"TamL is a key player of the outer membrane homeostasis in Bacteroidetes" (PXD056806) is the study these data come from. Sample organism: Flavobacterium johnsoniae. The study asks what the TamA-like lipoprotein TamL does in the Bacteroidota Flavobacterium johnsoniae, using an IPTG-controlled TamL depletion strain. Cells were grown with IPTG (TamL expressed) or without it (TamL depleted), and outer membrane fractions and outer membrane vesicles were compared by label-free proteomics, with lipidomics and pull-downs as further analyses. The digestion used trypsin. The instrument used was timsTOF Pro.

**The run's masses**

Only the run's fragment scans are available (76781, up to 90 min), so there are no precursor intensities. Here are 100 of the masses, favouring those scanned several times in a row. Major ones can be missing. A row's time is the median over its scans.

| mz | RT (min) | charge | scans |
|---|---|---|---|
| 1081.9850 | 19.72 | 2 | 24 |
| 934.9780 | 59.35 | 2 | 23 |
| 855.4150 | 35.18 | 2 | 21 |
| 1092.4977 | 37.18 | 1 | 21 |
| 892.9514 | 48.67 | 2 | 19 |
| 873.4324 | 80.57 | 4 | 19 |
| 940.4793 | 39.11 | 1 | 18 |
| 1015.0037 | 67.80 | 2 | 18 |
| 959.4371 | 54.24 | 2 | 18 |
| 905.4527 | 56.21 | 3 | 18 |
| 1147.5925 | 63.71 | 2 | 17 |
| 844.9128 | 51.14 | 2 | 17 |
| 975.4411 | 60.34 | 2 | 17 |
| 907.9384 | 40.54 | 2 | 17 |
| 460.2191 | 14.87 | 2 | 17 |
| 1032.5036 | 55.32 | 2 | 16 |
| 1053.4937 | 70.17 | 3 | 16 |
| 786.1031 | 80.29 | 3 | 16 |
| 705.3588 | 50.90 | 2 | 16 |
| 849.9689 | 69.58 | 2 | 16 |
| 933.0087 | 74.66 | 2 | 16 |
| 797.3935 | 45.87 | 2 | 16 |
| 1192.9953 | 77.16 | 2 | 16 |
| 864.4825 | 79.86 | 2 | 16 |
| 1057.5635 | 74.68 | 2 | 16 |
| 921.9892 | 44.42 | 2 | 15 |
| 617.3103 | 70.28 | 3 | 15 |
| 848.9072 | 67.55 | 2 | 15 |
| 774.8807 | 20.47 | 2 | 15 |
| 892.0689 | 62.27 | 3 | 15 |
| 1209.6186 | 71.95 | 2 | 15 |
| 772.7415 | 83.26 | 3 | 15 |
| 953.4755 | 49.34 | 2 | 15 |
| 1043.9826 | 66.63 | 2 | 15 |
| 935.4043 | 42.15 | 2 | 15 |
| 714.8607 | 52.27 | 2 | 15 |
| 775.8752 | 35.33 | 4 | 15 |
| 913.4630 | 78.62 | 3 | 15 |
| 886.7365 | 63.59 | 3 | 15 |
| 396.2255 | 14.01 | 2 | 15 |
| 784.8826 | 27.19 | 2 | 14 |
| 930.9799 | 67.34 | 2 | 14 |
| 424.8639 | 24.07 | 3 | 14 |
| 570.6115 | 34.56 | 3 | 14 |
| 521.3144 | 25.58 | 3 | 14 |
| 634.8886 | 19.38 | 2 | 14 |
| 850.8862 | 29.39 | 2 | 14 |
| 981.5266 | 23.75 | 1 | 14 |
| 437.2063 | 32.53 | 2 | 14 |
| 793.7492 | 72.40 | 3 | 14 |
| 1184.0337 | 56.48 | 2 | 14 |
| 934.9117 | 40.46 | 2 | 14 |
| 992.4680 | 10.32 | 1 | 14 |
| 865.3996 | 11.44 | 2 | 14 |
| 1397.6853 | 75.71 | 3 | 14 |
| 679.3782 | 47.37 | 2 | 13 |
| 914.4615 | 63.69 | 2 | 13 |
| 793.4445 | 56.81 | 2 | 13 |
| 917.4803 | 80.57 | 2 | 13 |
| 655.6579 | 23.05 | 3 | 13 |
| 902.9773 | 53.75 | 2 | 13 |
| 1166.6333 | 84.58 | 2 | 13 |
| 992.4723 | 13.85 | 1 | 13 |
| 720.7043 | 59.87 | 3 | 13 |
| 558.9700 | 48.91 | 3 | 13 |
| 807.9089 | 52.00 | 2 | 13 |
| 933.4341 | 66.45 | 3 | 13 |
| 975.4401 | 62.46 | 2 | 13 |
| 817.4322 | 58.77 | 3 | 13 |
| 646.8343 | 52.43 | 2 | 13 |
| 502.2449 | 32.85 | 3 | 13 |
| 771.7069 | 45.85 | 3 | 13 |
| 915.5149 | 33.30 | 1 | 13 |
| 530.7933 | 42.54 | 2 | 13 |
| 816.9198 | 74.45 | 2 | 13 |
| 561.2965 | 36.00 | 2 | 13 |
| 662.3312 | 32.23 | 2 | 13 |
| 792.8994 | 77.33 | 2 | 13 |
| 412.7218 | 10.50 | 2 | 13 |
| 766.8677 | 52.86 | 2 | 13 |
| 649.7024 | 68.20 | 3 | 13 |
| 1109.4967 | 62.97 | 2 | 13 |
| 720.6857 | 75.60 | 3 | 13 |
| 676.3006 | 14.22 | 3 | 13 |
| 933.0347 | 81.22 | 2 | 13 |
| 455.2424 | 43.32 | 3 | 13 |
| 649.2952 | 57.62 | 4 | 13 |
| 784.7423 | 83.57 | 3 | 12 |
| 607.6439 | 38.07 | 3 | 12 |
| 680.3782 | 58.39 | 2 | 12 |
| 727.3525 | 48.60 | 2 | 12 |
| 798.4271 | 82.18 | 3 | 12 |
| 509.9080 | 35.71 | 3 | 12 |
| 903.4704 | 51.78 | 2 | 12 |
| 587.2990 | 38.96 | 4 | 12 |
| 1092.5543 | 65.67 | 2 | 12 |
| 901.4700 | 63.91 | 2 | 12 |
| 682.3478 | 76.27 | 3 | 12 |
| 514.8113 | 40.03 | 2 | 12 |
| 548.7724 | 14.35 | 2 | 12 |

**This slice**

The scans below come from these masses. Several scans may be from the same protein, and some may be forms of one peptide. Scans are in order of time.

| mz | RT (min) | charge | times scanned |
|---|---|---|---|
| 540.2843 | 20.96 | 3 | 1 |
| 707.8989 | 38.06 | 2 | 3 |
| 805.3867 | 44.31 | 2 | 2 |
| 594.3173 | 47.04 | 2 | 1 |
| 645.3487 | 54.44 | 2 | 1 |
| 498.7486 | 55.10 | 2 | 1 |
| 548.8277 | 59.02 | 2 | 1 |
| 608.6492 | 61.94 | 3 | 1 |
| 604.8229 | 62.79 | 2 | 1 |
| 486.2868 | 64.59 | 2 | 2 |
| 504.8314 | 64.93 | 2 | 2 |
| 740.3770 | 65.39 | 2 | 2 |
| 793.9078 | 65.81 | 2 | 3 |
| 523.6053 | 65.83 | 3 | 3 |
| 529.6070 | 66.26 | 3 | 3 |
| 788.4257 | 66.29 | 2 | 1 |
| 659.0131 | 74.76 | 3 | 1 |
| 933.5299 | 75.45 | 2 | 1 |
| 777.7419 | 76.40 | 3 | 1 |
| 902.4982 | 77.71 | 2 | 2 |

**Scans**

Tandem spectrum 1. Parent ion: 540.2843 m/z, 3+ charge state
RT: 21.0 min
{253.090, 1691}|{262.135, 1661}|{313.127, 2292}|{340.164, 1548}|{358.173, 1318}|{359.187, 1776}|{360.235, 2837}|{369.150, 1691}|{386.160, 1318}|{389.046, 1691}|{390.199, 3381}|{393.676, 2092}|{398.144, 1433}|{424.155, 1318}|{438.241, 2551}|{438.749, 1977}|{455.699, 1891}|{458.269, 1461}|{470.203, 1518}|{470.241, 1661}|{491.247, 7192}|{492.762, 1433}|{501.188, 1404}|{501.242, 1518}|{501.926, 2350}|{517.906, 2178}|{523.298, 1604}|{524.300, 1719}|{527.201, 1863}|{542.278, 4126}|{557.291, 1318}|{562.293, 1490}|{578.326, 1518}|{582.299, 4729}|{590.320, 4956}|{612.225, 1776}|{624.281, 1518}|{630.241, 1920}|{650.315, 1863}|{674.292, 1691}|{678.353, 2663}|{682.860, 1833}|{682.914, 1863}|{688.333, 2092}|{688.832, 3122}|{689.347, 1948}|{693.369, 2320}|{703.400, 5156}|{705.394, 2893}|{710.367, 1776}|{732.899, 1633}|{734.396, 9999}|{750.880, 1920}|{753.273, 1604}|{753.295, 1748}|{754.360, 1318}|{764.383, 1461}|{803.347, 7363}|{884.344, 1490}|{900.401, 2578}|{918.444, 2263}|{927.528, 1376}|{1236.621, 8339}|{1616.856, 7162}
Peptide: TTDNKNEILVTQDK (fairly high, 90%)
Source protein: TonB-dependent receptor (Fjoh_1696, A5FJ96)
Ions assigned:
y2 262.135
y3 390.199
y4 491.247
y5 590.320
y6 703.400
b7 803.347
y8-H2O 927.528
y13-NH3++ 750.880
int(DNK) 358.173

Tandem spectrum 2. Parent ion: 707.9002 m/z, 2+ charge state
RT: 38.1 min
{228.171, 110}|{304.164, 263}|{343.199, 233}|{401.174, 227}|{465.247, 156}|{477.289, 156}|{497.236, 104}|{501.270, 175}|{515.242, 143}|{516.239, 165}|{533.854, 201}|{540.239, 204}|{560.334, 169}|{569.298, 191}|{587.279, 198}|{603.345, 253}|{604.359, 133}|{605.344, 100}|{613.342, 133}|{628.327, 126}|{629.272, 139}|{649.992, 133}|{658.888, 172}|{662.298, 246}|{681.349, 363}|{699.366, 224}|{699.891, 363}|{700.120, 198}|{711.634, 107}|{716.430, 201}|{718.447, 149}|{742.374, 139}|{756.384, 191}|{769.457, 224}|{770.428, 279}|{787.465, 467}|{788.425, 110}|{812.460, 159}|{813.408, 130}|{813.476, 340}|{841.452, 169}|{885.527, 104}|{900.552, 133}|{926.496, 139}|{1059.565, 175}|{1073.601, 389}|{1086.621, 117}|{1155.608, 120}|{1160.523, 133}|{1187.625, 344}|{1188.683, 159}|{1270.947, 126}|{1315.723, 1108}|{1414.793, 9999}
Peptide: VKDGDLALQTNLK (high, 99%)
Source protein: TonB-dependent receptor (Fjoh_1696, A5FJ96)
Ions assigned:
y5 603.345
y6 716.430
y7 787.465
y8 900.552
y11 1187.625
y12 1315.723
b2 228.171
b3 343.199
b5 515.242
b6 628.327
b7 699.366
b8 812.460
b11 1155.608
y7-H2O 769.457
y7-NH3 770.428
b5-H2O 497.236
b7-H2O 681.349
b11-H2O++ 569.298
prec 1414.793

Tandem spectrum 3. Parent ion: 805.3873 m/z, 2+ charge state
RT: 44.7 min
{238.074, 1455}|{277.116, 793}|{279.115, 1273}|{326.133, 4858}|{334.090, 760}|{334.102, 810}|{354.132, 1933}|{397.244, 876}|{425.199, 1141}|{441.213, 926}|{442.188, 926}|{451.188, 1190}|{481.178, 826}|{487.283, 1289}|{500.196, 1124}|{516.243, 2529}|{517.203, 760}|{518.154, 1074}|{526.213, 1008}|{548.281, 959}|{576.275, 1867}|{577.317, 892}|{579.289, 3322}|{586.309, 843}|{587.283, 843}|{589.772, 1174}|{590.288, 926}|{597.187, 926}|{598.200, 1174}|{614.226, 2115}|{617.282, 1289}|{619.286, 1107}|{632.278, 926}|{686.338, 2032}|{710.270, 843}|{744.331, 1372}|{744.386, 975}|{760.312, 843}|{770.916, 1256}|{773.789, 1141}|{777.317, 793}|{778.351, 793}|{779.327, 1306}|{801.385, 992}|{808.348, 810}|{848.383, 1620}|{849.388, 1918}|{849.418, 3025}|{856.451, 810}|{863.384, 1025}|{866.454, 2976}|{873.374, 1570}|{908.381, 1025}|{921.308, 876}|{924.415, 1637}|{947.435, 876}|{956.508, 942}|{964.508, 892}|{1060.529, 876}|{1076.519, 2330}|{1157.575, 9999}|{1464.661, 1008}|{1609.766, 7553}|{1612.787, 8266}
Peptide: GQANYNIYVAPEDR (fairly high, 90%)
Source protein: Membrane assembly protein AsmA (BKM63_21125, A0A1J7CEF2)
Ions assigned:
y4 516.243
y5 587.283
y6 686.338
y7 849.418
y9 1076.519
b8 924.415
b5-NH3 517.203
b7-NH3 744.331
prec 1609.766

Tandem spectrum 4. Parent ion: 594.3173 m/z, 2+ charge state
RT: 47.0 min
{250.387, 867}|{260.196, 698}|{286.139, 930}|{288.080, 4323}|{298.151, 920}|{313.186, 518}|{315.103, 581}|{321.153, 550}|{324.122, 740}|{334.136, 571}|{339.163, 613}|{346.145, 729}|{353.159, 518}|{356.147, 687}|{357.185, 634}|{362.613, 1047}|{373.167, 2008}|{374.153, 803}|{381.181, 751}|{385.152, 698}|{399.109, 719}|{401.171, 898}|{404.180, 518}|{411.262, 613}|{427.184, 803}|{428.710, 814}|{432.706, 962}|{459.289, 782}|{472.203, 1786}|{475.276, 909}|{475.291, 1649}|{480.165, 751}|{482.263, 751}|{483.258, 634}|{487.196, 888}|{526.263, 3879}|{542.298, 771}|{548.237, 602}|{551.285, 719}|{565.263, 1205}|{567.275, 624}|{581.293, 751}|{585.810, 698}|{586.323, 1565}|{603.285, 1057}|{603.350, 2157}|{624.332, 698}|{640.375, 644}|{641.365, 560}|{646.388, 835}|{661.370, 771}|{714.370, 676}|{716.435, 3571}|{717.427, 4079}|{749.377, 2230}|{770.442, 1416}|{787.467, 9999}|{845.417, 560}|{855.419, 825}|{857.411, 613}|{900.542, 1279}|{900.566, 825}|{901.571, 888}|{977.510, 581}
Compared with scan 2, this peptide measures about 227.17 Da lighter. Recurring here: that scan's y5, y6, y7 and y8. Moved by the same mass: that scan's b5 to 288.080 (b3 here), b6 to 401.171 (b4 here), b7 to 472.203 (b5 here).
Peptide: DGDLALQTNLK (high, 99%)
Source protein: TonB-dependent receptor (Fjoh_1696, A5FJ96)
Ions assigned:
y2 260.196
y4 475.291
y5 603.350
y6 716.435
y7 787.467
y8 900.542
b3 288.080
b4 401.171
b5 472.203
y5-NH3 586.323
y7-NH3 770.442
b6-H2O 567.275
prec-NH3++ 585.810
int(GDL) 286.139
int(ALQ) 313.186

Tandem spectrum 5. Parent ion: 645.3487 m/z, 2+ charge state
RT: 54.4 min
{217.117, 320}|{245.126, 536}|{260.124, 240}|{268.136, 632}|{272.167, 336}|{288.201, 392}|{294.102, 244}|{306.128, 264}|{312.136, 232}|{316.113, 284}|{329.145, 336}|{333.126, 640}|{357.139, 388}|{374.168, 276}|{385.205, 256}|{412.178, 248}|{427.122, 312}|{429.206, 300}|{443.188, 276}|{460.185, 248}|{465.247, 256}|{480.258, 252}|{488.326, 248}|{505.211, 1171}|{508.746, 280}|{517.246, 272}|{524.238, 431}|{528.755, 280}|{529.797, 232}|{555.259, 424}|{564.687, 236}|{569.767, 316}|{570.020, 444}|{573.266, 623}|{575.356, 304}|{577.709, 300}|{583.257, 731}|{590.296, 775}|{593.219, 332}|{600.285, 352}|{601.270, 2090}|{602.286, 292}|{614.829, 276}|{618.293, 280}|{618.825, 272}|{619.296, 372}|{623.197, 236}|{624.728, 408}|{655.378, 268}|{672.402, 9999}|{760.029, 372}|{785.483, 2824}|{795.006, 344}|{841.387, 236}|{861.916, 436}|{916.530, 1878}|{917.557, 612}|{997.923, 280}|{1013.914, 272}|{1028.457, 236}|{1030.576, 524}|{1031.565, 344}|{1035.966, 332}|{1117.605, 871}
Peptide: TASNMLPSTVIR (high, 99%)
Source protein: 4-hydroxy-tetrahydrodipicolinate synthase (dapA, A5FE82)
Ions assigned:
y2 288.201
y4 488.326
y5 575.356
y6 672.402
y7 785.483
y8 916.530
y9 1030.576
y10 1117.605
b3 260.124
b4 374.168
b5 505.211
b6 618.293
y6-NH3 655.378
b4-NH3 357.139
b6-H2O 600.285
b6-NH3 601.270
a6 590.296
int(SNM) 333.126

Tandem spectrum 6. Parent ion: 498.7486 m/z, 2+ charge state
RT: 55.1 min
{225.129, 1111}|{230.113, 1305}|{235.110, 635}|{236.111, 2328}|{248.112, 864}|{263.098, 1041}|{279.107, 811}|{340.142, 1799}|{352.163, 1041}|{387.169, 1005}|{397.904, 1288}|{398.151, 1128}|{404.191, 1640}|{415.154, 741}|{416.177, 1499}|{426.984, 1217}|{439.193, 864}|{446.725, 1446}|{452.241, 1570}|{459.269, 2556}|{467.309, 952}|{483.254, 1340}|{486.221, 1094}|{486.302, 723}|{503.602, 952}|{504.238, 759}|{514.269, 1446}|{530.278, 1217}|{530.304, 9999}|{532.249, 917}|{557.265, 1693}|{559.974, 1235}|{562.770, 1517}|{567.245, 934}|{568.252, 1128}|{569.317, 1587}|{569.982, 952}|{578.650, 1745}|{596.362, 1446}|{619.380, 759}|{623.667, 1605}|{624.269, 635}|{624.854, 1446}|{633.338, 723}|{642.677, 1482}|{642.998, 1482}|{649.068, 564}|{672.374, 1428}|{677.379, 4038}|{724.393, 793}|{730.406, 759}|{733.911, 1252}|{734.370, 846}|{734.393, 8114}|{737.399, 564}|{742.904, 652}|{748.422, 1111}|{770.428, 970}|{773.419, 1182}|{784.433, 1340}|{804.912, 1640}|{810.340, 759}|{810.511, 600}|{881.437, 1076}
Peptide: DFGFANAVR (high, 99%)
Source protein: TonB-dependent receptor (Fjoh_1696, A5FJ96)
Ions assigned:
y4 459.269
y5 530.304
y6 677.379
y7 734.393
b2 263.098
a2 235.110
int(FGF) 352.163
int(FANA) 404.191

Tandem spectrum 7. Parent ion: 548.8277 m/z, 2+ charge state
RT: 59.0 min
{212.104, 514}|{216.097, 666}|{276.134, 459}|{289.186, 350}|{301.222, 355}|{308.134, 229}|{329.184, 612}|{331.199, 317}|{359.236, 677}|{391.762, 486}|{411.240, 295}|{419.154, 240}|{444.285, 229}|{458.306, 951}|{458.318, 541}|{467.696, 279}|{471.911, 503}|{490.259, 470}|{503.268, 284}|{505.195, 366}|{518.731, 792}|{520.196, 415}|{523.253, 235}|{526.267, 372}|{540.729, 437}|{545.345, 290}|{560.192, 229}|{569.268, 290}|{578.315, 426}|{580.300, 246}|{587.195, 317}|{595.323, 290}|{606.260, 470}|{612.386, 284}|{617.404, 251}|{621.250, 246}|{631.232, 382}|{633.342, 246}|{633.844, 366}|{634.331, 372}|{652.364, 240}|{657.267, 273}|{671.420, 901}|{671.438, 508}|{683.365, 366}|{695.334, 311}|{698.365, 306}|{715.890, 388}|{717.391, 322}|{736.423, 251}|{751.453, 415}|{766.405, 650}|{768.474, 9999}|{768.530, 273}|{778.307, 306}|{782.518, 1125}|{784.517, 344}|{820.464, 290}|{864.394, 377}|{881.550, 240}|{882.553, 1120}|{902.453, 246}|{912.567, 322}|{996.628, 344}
Peptide: no confident match

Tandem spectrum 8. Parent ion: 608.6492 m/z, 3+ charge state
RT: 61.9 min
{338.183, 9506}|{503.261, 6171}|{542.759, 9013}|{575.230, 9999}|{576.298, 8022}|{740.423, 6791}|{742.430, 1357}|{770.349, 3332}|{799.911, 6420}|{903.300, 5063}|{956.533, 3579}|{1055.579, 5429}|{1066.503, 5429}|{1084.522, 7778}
Peptide: GAVDGIKVPFAETNSYR (low, 60%)
Source protein: RagB/SusD domain protein (Fjoh_0184, A5FNK0), if the peptide is right
Ions assigned:
y2 338.183
y9 1084.522
y9++ 542.759
b8 740.423
b11 1055.579
y9-H2O 1066.503

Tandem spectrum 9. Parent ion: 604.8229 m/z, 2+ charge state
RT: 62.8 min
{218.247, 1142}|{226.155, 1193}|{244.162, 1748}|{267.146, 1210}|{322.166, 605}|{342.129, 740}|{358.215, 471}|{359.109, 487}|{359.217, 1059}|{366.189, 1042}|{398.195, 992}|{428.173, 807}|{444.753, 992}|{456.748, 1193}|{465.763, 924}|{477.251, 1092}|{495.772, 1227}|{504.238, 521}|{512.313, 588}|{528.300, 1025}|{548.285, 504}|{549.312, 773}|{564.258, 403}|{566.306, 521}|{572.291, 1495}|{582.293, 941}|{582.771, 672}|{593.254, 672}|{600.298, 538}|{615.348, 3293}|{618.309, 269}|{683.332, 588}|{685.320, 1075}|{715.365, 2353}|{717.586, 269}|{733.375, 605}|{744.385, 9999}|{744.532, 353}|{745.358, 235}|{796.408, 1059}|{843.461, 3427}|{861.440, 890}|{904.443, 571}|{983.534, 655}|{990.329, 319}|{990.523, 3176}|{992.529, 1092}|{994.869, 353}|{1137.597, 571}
Peptide: AFFVESLGNPK (high, 99%)
Source protein: O-acetylhomoserine/O-acetylserine sulfhydrylase (Fjoh_1491, A5FJU3)
Ions assigned:
y2 244.162
y3 358.215
y6 615.348
y7 744.385
y8 843.461
y9 990.523
y9++ 495.772
y10 1137.597
y2-H2O 226.155

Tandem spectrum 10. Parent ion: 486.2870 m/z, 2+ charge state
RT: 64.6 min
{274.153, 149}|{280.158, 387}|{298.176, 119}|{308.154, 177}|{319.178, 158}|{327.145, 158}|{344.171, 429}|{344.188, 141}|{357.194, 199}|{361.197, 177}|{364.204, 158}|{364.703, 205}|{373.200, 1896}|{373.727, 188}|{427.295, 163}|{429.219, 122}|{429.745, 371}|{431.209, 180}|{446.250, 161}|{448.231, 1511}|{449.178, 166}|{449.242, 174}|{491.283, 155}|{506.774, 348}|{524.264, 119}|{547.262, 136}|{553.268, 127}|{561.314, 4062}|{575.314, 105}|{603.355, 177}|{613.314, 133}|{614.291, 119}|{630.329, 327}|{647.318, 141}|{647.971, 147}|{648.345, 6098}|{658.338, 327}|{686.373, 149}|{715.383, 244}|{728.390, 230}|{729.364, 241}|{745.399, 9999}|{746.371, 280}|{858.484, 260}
Peptide: ILPSISWR (high, 99%)
Source protein: TonB-dependent receptor (Fjoh_1696, A5FJ96)
Ions assigned:
y2 361.197
y3 448.231
y4 561.314
y5 648.345
y6 745.399
y6++ 373.200
y7 858.484
y7++ 429.745
y2-NH3 344.171
y5-H2O 630.329
int(LPS) 298.176

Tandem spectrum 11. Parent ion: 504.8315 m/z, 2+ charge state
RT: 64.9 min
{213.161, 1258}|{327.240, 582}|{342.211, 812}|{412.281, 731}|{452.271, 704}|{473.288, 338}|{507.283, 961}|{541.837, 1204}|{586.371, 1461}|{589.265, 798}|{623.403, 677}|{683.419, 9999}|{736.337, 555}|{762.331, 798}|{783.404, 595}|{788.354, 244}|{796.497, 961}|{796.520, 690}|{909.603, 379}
Peptide: VLIPIQVAR (high, 99%)
Source protein: Putative ABC transport system permease protein (SAMN05444388_102635, A0A1M6WIT4)
Ions assigned:
y4 473.288
y5 586.371
y6 683.419
y6++ 342.211
y7 796.497
y8 909.603
b2 213.161

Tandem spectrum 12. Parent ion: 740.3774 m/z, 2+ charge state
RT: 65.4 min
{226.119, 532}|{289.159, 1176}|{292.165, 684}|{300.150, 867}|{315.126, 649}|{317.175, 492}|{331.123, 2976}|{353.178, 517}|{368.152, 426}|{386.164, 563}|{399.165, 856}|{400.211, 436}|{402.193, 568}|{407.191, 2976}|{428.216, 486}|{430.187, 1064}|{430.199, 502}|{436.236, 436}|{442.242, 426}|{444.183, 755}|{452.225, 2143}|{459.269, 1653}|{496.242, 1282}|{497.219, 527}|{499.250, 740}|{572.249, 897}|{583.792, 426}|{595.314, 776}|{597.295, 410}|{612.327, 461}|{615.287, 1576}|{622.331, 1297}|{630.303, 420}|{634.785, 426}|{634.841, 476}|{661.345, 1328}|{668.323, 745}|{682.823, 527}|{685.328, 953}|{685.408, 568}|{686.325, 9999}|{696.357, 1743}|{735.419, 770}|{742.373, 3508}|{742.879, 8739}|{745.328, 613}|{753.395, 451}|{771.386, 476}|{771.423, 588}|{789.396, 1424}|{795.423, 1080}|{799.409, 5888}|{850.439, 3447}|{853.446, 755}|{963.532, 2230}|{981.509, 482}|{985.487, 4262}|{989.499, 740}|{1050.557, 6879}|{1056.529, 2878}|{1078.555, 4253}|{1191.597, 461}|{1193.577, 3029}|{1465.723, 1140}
Peptide: TDNVSLDIYGLNR (high, 99%)
Source protein: RagB/SusD domain protein (Fjoh_0184, A5FNK0)
Ions assigned:
y2 289.159
y4 459.269
y5 622.331
y6 735.419
y7 850.439
y8 963.532
y9 1050.557
b3 331.123
b4 430.199
b6 630.303
b7 745.328
b11 1191.597
y4-NH3 442.242

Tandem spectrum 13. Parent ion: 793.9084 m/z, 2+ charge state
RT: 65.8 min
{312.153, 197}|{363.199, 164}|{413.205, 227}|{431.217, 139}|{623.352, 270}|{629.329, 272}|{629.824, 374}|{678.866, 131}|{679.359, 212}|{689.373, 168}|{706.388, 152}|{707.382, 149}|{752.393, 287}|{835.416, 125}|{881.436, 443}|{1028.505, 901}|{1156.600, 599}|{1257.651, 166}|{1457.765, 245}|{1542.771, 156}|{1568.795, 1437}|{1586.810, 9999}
Peptide: ETVTKFEEFLTSR (high, 99%)
Source protein: Small ribosomal subunit protein bS6 (rpsF, A5FE77)
Ions assigned:
y3 363.199
y5 623.352
y6 752.393
y7 881.436
y8 1028.505
y9 1156.600
y10 1257.651
y10++ 629.329
y11++ 678.866
y12 1457.765
b4 431.217
b7 835.416
b3-H2O 312.153
b4-H2O 413.205
prec 1586.810

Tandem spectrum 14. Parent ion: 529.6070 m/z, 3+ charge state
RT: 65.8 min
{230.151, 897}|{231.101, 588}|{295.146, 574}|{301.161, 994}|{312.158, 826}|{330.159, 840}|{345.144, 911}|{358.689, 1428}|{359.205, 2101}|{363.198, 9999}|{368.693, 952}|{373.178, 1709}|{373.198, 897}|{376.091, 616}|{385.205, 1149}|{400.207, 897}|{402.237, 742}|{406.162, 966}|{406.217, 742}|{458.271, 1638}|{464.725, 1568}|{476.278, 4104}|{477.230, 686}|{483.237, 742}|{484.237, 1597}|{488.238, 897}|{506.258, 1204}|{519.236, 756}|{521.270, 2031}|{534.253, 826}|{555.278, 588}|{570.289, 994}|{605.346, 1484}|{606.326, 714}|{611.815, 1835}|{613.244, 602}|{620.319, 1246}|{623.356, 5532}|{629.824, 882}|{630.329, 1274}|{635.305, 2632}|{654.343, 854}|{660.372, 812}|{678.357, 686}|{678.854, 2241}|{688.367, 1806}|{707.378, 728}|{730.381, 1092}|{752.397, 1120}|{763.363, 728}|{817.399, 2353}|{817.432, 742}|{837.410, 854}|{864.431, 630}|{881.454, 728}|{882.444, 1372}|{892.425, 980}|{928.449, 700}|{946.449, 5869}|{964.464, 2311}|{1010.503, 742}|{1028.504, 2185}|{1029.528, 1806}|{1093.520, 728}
The same neutral mass as scan 13, at another charge and at about the same time. Recurring here: that scan's y3, y5, y6, y8 and y11++.
Peptide: ETVTKFEEFLTSR (high, 99%)
Source protein: Small ribosomal subunit protein bS6 (rpsF, A5FE77)
Ions assigned:
y3 363.198
y4 476.278
y5 623.356
y6 752.397
y8 1028.504
y11++ 678.854
b2 231.101
b3 330.159
b8 964.464
y4-H2O 458.271
y5-H2O 605.346
y5-NH3 606.326
y8-H2O 1010.503
y9-NH3++ 570.289
y10-H2O++ 620.319
b3-H2O 312.158
b6-H2O 688.367
b7-H2O 817.399
b8-H2O 946.449
b9-H2O 1093.520
int(TK) 230.151
int(FEE) 406.162
int(TKFE) 506.258
int(KFEE) 534.253

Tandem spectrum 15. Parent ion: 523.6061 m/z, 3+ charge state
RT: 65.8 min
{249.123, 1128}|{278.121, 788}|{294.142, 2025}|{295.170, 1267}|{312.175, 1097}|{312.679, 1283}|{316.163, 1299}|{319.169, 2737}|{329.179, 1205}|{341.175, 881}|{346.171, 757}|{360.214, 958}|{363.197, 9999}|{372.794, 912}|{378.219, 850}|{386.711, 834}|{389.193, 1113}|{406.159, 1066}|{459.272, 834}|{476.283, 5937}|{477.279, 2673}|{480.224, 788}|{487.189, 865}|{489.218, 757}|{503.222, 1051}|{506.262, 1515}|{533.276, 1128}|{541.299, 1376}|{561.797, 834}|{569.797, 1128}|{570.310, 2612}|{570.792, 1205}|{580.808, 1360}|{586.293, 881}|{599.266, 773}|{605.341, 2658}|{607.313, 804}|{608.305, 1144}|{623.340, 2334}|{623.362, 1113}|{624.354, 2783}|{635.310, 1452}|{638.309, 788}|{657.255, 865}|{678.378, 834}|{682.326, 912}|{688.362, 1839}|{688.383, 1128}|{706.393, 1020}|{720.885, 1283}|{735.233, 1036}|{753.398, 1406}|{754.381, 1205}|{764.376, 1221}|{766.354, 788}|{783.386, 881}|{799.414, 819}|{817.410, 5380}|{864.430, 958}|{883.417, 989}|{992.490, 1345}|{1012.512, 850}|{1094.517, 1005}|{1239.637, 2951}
Peptide: ETVTKFE(-18.01)EFLTSR (low, 40%) / ETVTKFEE(-18.01)FLTSR (very low, 35%)
Source protein: Small ribosomal subunit protein bS6 (rpsF, A5FE77), if the peptide is right
Ions assigned (best match):
y3 363.197
y4 476.283
y5++ 312.175
y9++ 569.797
y10 1239.637
b7 817.410
y3-NH3 346.171
y5-H2O 605.341
y8-H2O 992.490
b5-H2O 541.299
b6-H2O 688.362

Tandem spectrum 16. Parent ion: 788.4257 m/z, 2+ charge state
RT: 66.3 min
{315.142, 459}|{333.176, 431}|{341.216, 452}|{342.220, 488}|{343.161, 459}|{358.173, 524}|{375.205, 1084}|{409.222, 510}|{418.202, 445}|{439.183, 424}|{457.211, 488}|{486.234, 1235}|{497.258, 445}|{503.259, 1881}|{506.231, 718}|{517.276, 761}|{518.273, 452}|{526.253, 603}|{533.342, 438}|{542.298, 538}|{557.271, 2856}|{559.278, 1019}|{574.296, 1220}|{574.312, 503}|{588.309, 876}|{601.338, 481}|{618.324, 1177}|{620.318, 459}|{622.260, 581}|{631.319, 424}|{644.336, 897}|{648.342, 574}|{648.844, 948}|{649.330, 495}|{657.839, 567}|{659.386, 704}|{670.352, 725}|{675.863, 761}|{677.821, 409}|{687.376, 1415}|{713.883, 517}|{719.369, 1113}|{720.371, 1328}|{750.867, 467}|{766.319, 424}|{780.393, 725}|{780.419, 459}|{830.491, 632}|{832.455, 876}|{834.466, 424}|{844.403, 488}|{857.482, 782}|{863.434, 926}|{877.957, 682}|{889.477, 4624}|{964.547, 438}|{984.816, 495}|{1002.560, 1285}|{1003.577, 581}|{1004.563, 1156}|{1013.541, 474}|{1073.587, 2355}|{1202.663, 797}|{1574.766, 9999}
Peptide: QVFQALGITENTVR (high, 99%)
Source protein: 4-hydroxy-tetrahydrodipicolinate synthase (dapA, A5FE82)
Ions assigned:
y5 618.324
y6 719.369
y7 832.455
y8 889.477
y9 1002.560
y10 1073.587
y11++ 601.338
b3 375.205
b4 503.259
b5 574.296
b6 687.376
b8 857.482
b3-NH3 358.173
b4-NH3 486.234
b5-NH3 557.271
b6-NH3 670.352
a6 659.386

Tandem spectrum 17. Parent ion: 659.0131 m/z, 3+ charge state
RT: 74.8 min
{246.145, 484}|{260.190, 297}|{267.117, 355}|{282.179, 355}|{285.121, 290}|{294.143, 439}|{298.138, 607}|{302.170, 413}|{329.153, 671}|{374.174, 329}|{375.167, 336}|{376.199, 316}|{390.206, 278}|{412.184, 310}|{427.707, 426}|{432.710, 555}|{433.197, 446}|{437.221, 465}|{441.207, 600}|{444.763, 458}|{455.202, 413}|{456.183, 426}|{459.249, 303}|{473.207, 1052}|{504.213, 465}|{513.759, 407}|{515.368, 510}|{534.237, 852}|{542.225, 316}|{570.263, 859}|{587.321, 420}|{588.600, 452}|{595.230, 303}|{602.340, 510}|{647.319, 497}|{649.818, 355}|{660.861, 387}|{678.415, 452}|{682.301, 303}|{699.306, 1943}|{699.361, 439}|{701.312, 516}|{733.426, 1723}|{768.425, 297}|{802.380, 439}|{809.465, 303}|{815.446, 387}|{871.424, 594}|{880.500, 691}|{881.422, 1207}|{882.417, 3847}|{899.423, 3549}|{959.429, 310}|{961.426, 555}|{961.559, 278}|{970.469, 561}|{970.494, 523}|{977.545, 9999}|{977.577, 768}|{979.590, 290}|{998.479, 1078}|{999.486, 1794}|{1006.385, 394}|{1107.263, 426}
Peptide: RSNDPELSVPAMYALALK (fairly high, 90%)
Source protein: RagB/SusD domain protein (Fjoh_0184, A5FNK0)
Ions assigned:
y6 678.415
y7 809.465
y8 880.500
y9 977.545
b4 473.207
b5 570.263
b6 699.306
b8 899.423
b9 998.479
b4-H2O 455.202
b4-NH3 456.183
b8-H2O 881.422
b8-H2O++ 441.207
a8 871.424
a9 970.494
int(PAMYA) 534.237
int(PAMYAL) 647.319

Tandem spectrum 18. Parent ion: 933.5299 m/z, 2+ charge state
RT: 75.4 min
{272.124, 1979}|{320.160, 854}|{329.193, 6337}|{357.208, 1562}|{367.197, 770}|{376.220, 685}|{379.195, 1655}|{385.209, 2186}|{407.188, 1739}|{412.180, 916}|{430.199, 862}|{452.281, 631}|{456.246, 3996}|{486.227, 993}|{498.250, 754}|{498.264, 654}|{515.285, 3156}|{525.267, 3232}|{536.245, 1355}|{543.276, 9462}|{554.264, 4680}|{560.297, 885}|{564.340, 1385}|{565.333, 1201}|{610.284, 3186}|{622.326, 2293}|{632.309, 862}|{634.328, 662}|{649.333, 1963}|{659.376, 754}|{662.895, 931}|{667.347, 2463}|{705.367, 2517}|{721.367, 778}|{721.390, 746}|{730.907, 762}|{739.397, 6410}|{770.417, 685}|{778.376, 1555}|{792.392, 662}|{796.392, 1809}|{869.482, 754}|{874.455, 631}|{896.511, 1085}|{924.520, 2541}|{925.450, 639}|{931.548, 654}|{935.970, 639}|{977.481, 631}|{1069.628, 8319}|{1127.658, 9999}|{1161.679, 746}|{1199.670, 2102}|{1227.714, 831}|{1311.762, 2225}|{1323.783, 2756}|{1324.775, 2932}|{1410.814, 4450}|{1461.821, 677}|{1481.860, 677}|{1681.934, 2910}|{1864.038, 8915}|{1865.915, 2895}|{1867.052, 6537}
Peptide: AIAEASPVPVILYNVPGR (high, 99%)
Source protein: 4-hydroxy-tetrahydrodipicolinate synthase (dapA, A5FE82)
Ions assigned:
y3 329.193
y6 705.367
y8 931.548
y10 1127.658
y10++ 564.340
y12 1323.783
y13 1410.814
y14 1481.860
y16 1681.934
b4 385.209
b5 456.246
b6 543.276
b8 739.397
b12 1161.679
b13 1324.775
b4-H2O 367.197
b6-H2O 525.267
b7-H2O 622.326
b8-H2O 721.390
a6 515.285
prec-H2O++ 924.520
int(AEA) 272.124
Further peaks fit a co-eluting peptide: SVGYFIEPTVIVTTNPK, charge 2, m/z 933.01; its peaks: b5 554.264, y6 659.376, b6 667.347, b7 796.392, y10 1069.628, y12 1311.762

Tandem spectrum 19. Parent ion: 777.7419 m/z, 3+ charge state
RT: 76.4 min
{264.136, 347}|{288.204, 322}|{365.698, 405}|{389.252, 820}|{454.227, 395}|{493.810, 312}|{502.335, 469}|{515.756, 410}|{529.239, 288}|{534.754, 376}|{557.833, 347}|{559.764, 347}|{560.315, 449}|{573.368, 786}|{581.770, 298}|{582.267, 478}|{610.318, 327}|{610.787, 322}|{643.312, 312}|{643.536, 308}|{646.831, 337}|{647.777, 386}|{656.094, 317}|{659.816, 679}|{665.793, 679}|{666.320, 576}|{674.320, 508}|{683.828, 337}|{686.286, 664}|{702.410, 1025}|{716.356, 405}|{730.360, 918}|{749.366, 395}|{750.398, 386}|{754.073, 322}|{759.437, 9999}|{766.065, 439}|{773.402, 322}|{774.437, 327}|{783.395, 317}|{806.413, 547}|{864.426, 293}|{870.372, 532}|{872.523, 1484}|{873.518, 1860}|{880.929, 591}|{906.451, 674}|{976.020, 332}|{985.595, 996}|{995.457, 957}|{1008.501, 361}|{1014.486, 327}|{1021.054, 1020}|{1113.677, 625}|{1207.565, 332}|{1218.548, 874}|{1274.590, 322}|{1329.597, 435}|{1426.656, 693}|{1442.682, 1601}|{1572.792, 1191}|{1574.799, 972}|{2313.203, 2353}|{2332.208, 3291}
Peptide: QYGKPSPGTNMGQLLGEALTLR (fairly high, 90%)
Source protein: RagB/SusD domain protein (Fjoh_0184, A5FNK0)
Ions assigned:
y2 288.204
y3 389.252
y4 502.335
y5 573.368
y6 702.410
y7 759.437
y8 872.523
y9 985.595
y10 1113.677
b10++ 515.756
b12 1218.548
b14++ 730.360
b15 1572.792
y14-NH3++ 750.398
b6-H2O 643.312
b13-NH3 1329.597
b14-NH3 1442.682
b16-H2O++ 806.413
b18-H2O++ 906.451
a2 264.136

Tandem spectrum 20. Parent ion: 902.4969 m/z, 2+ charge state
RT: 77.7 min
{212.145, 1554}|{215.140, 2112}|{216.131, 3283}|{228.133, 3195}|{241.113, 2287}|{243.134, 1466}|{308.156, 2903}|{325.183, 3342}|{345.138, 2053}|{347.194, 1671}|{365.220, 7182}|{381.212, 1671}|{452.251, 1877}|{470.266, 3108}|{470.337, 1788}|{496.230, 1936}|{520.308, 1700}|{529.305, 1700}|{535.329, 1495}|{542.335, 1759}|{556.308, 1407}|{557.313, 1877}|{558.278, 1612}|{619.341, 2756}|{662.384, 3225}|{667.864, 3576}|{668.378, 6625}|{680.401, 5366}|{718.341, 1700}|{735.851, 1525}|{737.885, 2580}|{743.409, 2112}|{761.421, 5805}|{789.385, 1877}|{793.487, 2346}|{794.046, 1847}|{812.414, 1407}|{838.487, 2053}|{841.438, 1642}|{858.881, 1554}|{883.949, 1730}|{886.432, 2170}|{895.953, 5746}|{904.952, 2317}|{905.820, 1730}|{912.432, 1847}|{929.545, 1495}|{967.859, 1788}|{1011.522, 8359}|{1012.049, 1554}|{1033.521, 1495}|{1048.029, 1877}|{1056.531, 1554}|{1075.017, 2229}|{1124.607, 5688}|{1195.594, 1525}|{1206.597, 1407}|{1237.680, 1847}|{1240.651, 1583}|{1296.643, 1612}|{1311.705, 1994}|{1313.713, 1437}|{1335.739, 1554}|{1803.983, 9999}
Peptide: EIINPIISYPEAVAFK (high, 99%)
Source protein: Putative ABC transport system permease protein (SAMN05444388_102635, A0A1M6WIT4)
Ions assigned:
y3 365.220
y5 535.329
y7 761.421
y9 1011.522
y10 1124.607
y11 1237.680
y11++ 619.341
y12++ 667.864
b2 243.134
b4 470.266
b6 680.401
b7 793.487
y7-H2O 743.409
b4-H2O 452.251
b6-H2O 662.384
a2 215.140

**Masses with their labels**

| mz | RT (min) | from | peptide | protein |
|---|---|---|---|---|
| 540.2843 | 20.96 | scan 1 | TTDNKNEILVTQDK | TonB-dependent receptor (A5FJ96) |
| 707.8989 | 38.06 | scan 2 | VKDGDLALQTNLK | TonB-dependent receptor (A5FJ96) |
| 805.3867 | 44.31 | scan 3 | GQANYNIYVAPEDR | Membrane assembly protein AsmA (A0A1J7CEF2) |
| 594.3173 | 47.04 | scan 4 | DGDLALQTNLK | TonB-dependent receptor (A5FJ96) |
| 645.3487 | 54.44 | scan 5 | TASNMLPSTVIR | dapA |
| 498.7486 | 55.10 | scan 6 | DFGFANAVR | TonB-dependent receptor (A5FJ96) |
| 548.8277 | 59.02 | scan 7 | unassigned | - |
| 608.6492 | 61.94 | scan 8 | GAVDGIKVPFAETNSYR (uncertain) | RagB/SusD domain protein (A5FNK0), if the peptide is right |
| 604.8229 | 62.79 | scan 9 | AFFVESLGNPK | O-acetylhomoserine/O-acetylserine sulfhydrylase (A5FJU3) |
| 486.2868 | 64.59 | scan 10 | ILPSISWR | TonB-dependent receptor (A5FJ96) |
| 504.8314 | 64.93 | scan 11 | VLIPIQVAR | Putative ABC transport system permease protein (A0A1M6WIT4) |
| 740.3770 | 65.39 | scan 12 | TDNVSLDIYGLNR | RagB/SusD domain protein (A5FNK0) |
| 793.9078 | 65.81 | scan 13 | ETVTKFEEFLTSR | rpsF |
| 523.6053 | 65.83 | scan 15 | ETVTKFE(-18.01)EFLTSR (only a guess) | rpsF, if the peptide is right |
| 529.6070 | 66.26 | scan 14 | ETVTKFEEFLTSR | rpsF |
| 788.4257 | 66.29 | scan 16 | QVFQALGITENTVR | dapA |
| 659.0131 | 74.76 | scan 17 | RSNDPELSVPAMYALALK | RagB/SusD domain protein (A5FNK0) |
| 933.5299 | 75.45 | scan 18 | AIAEASPVPVILYNVPGR | dapA |
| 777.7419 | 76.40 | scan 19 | QYGKPSPGTNMGQLLGEALTLR | RagB/SusD domain protein (A5FNK0) |
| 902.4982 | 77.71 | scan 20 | EIINPIISYPEAVAFK | Putative ABC transport system permease protein (A0A1M6WIT4) |

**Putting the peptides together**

- Scans 1, 2, 4, 6 and 10: 5 peptides of TonB-dependent receptor (Fjoh_1696, A5FJ96). These scans cover residues 322-334, 384-392, 727-740 and 746-753 of its 756 residues.
- Scans 5, 16 and 18: 3 peptides of 4-hydroxy-tetrahydrodipicolinate synthase (dapA, A5FE82). These scans cover residues 123-152 and 257-270 of its 293 residues.
- Scans 11 and 20: 2 peptides of Putative ABC transport system permease protein (SAMN05444388_102635, A0A1M6WIT4). These scans cover residues 82-97 and 214-222 of its 414 residues.
- Scans 12, 17 and 19: 3 peptides of RagB/SusD domain protein (Fjoh_0184, A5FNK0). These scans cover residues 131-152, 246-263 and 530-542 of its 604 residues. Scan 8 may belong here too.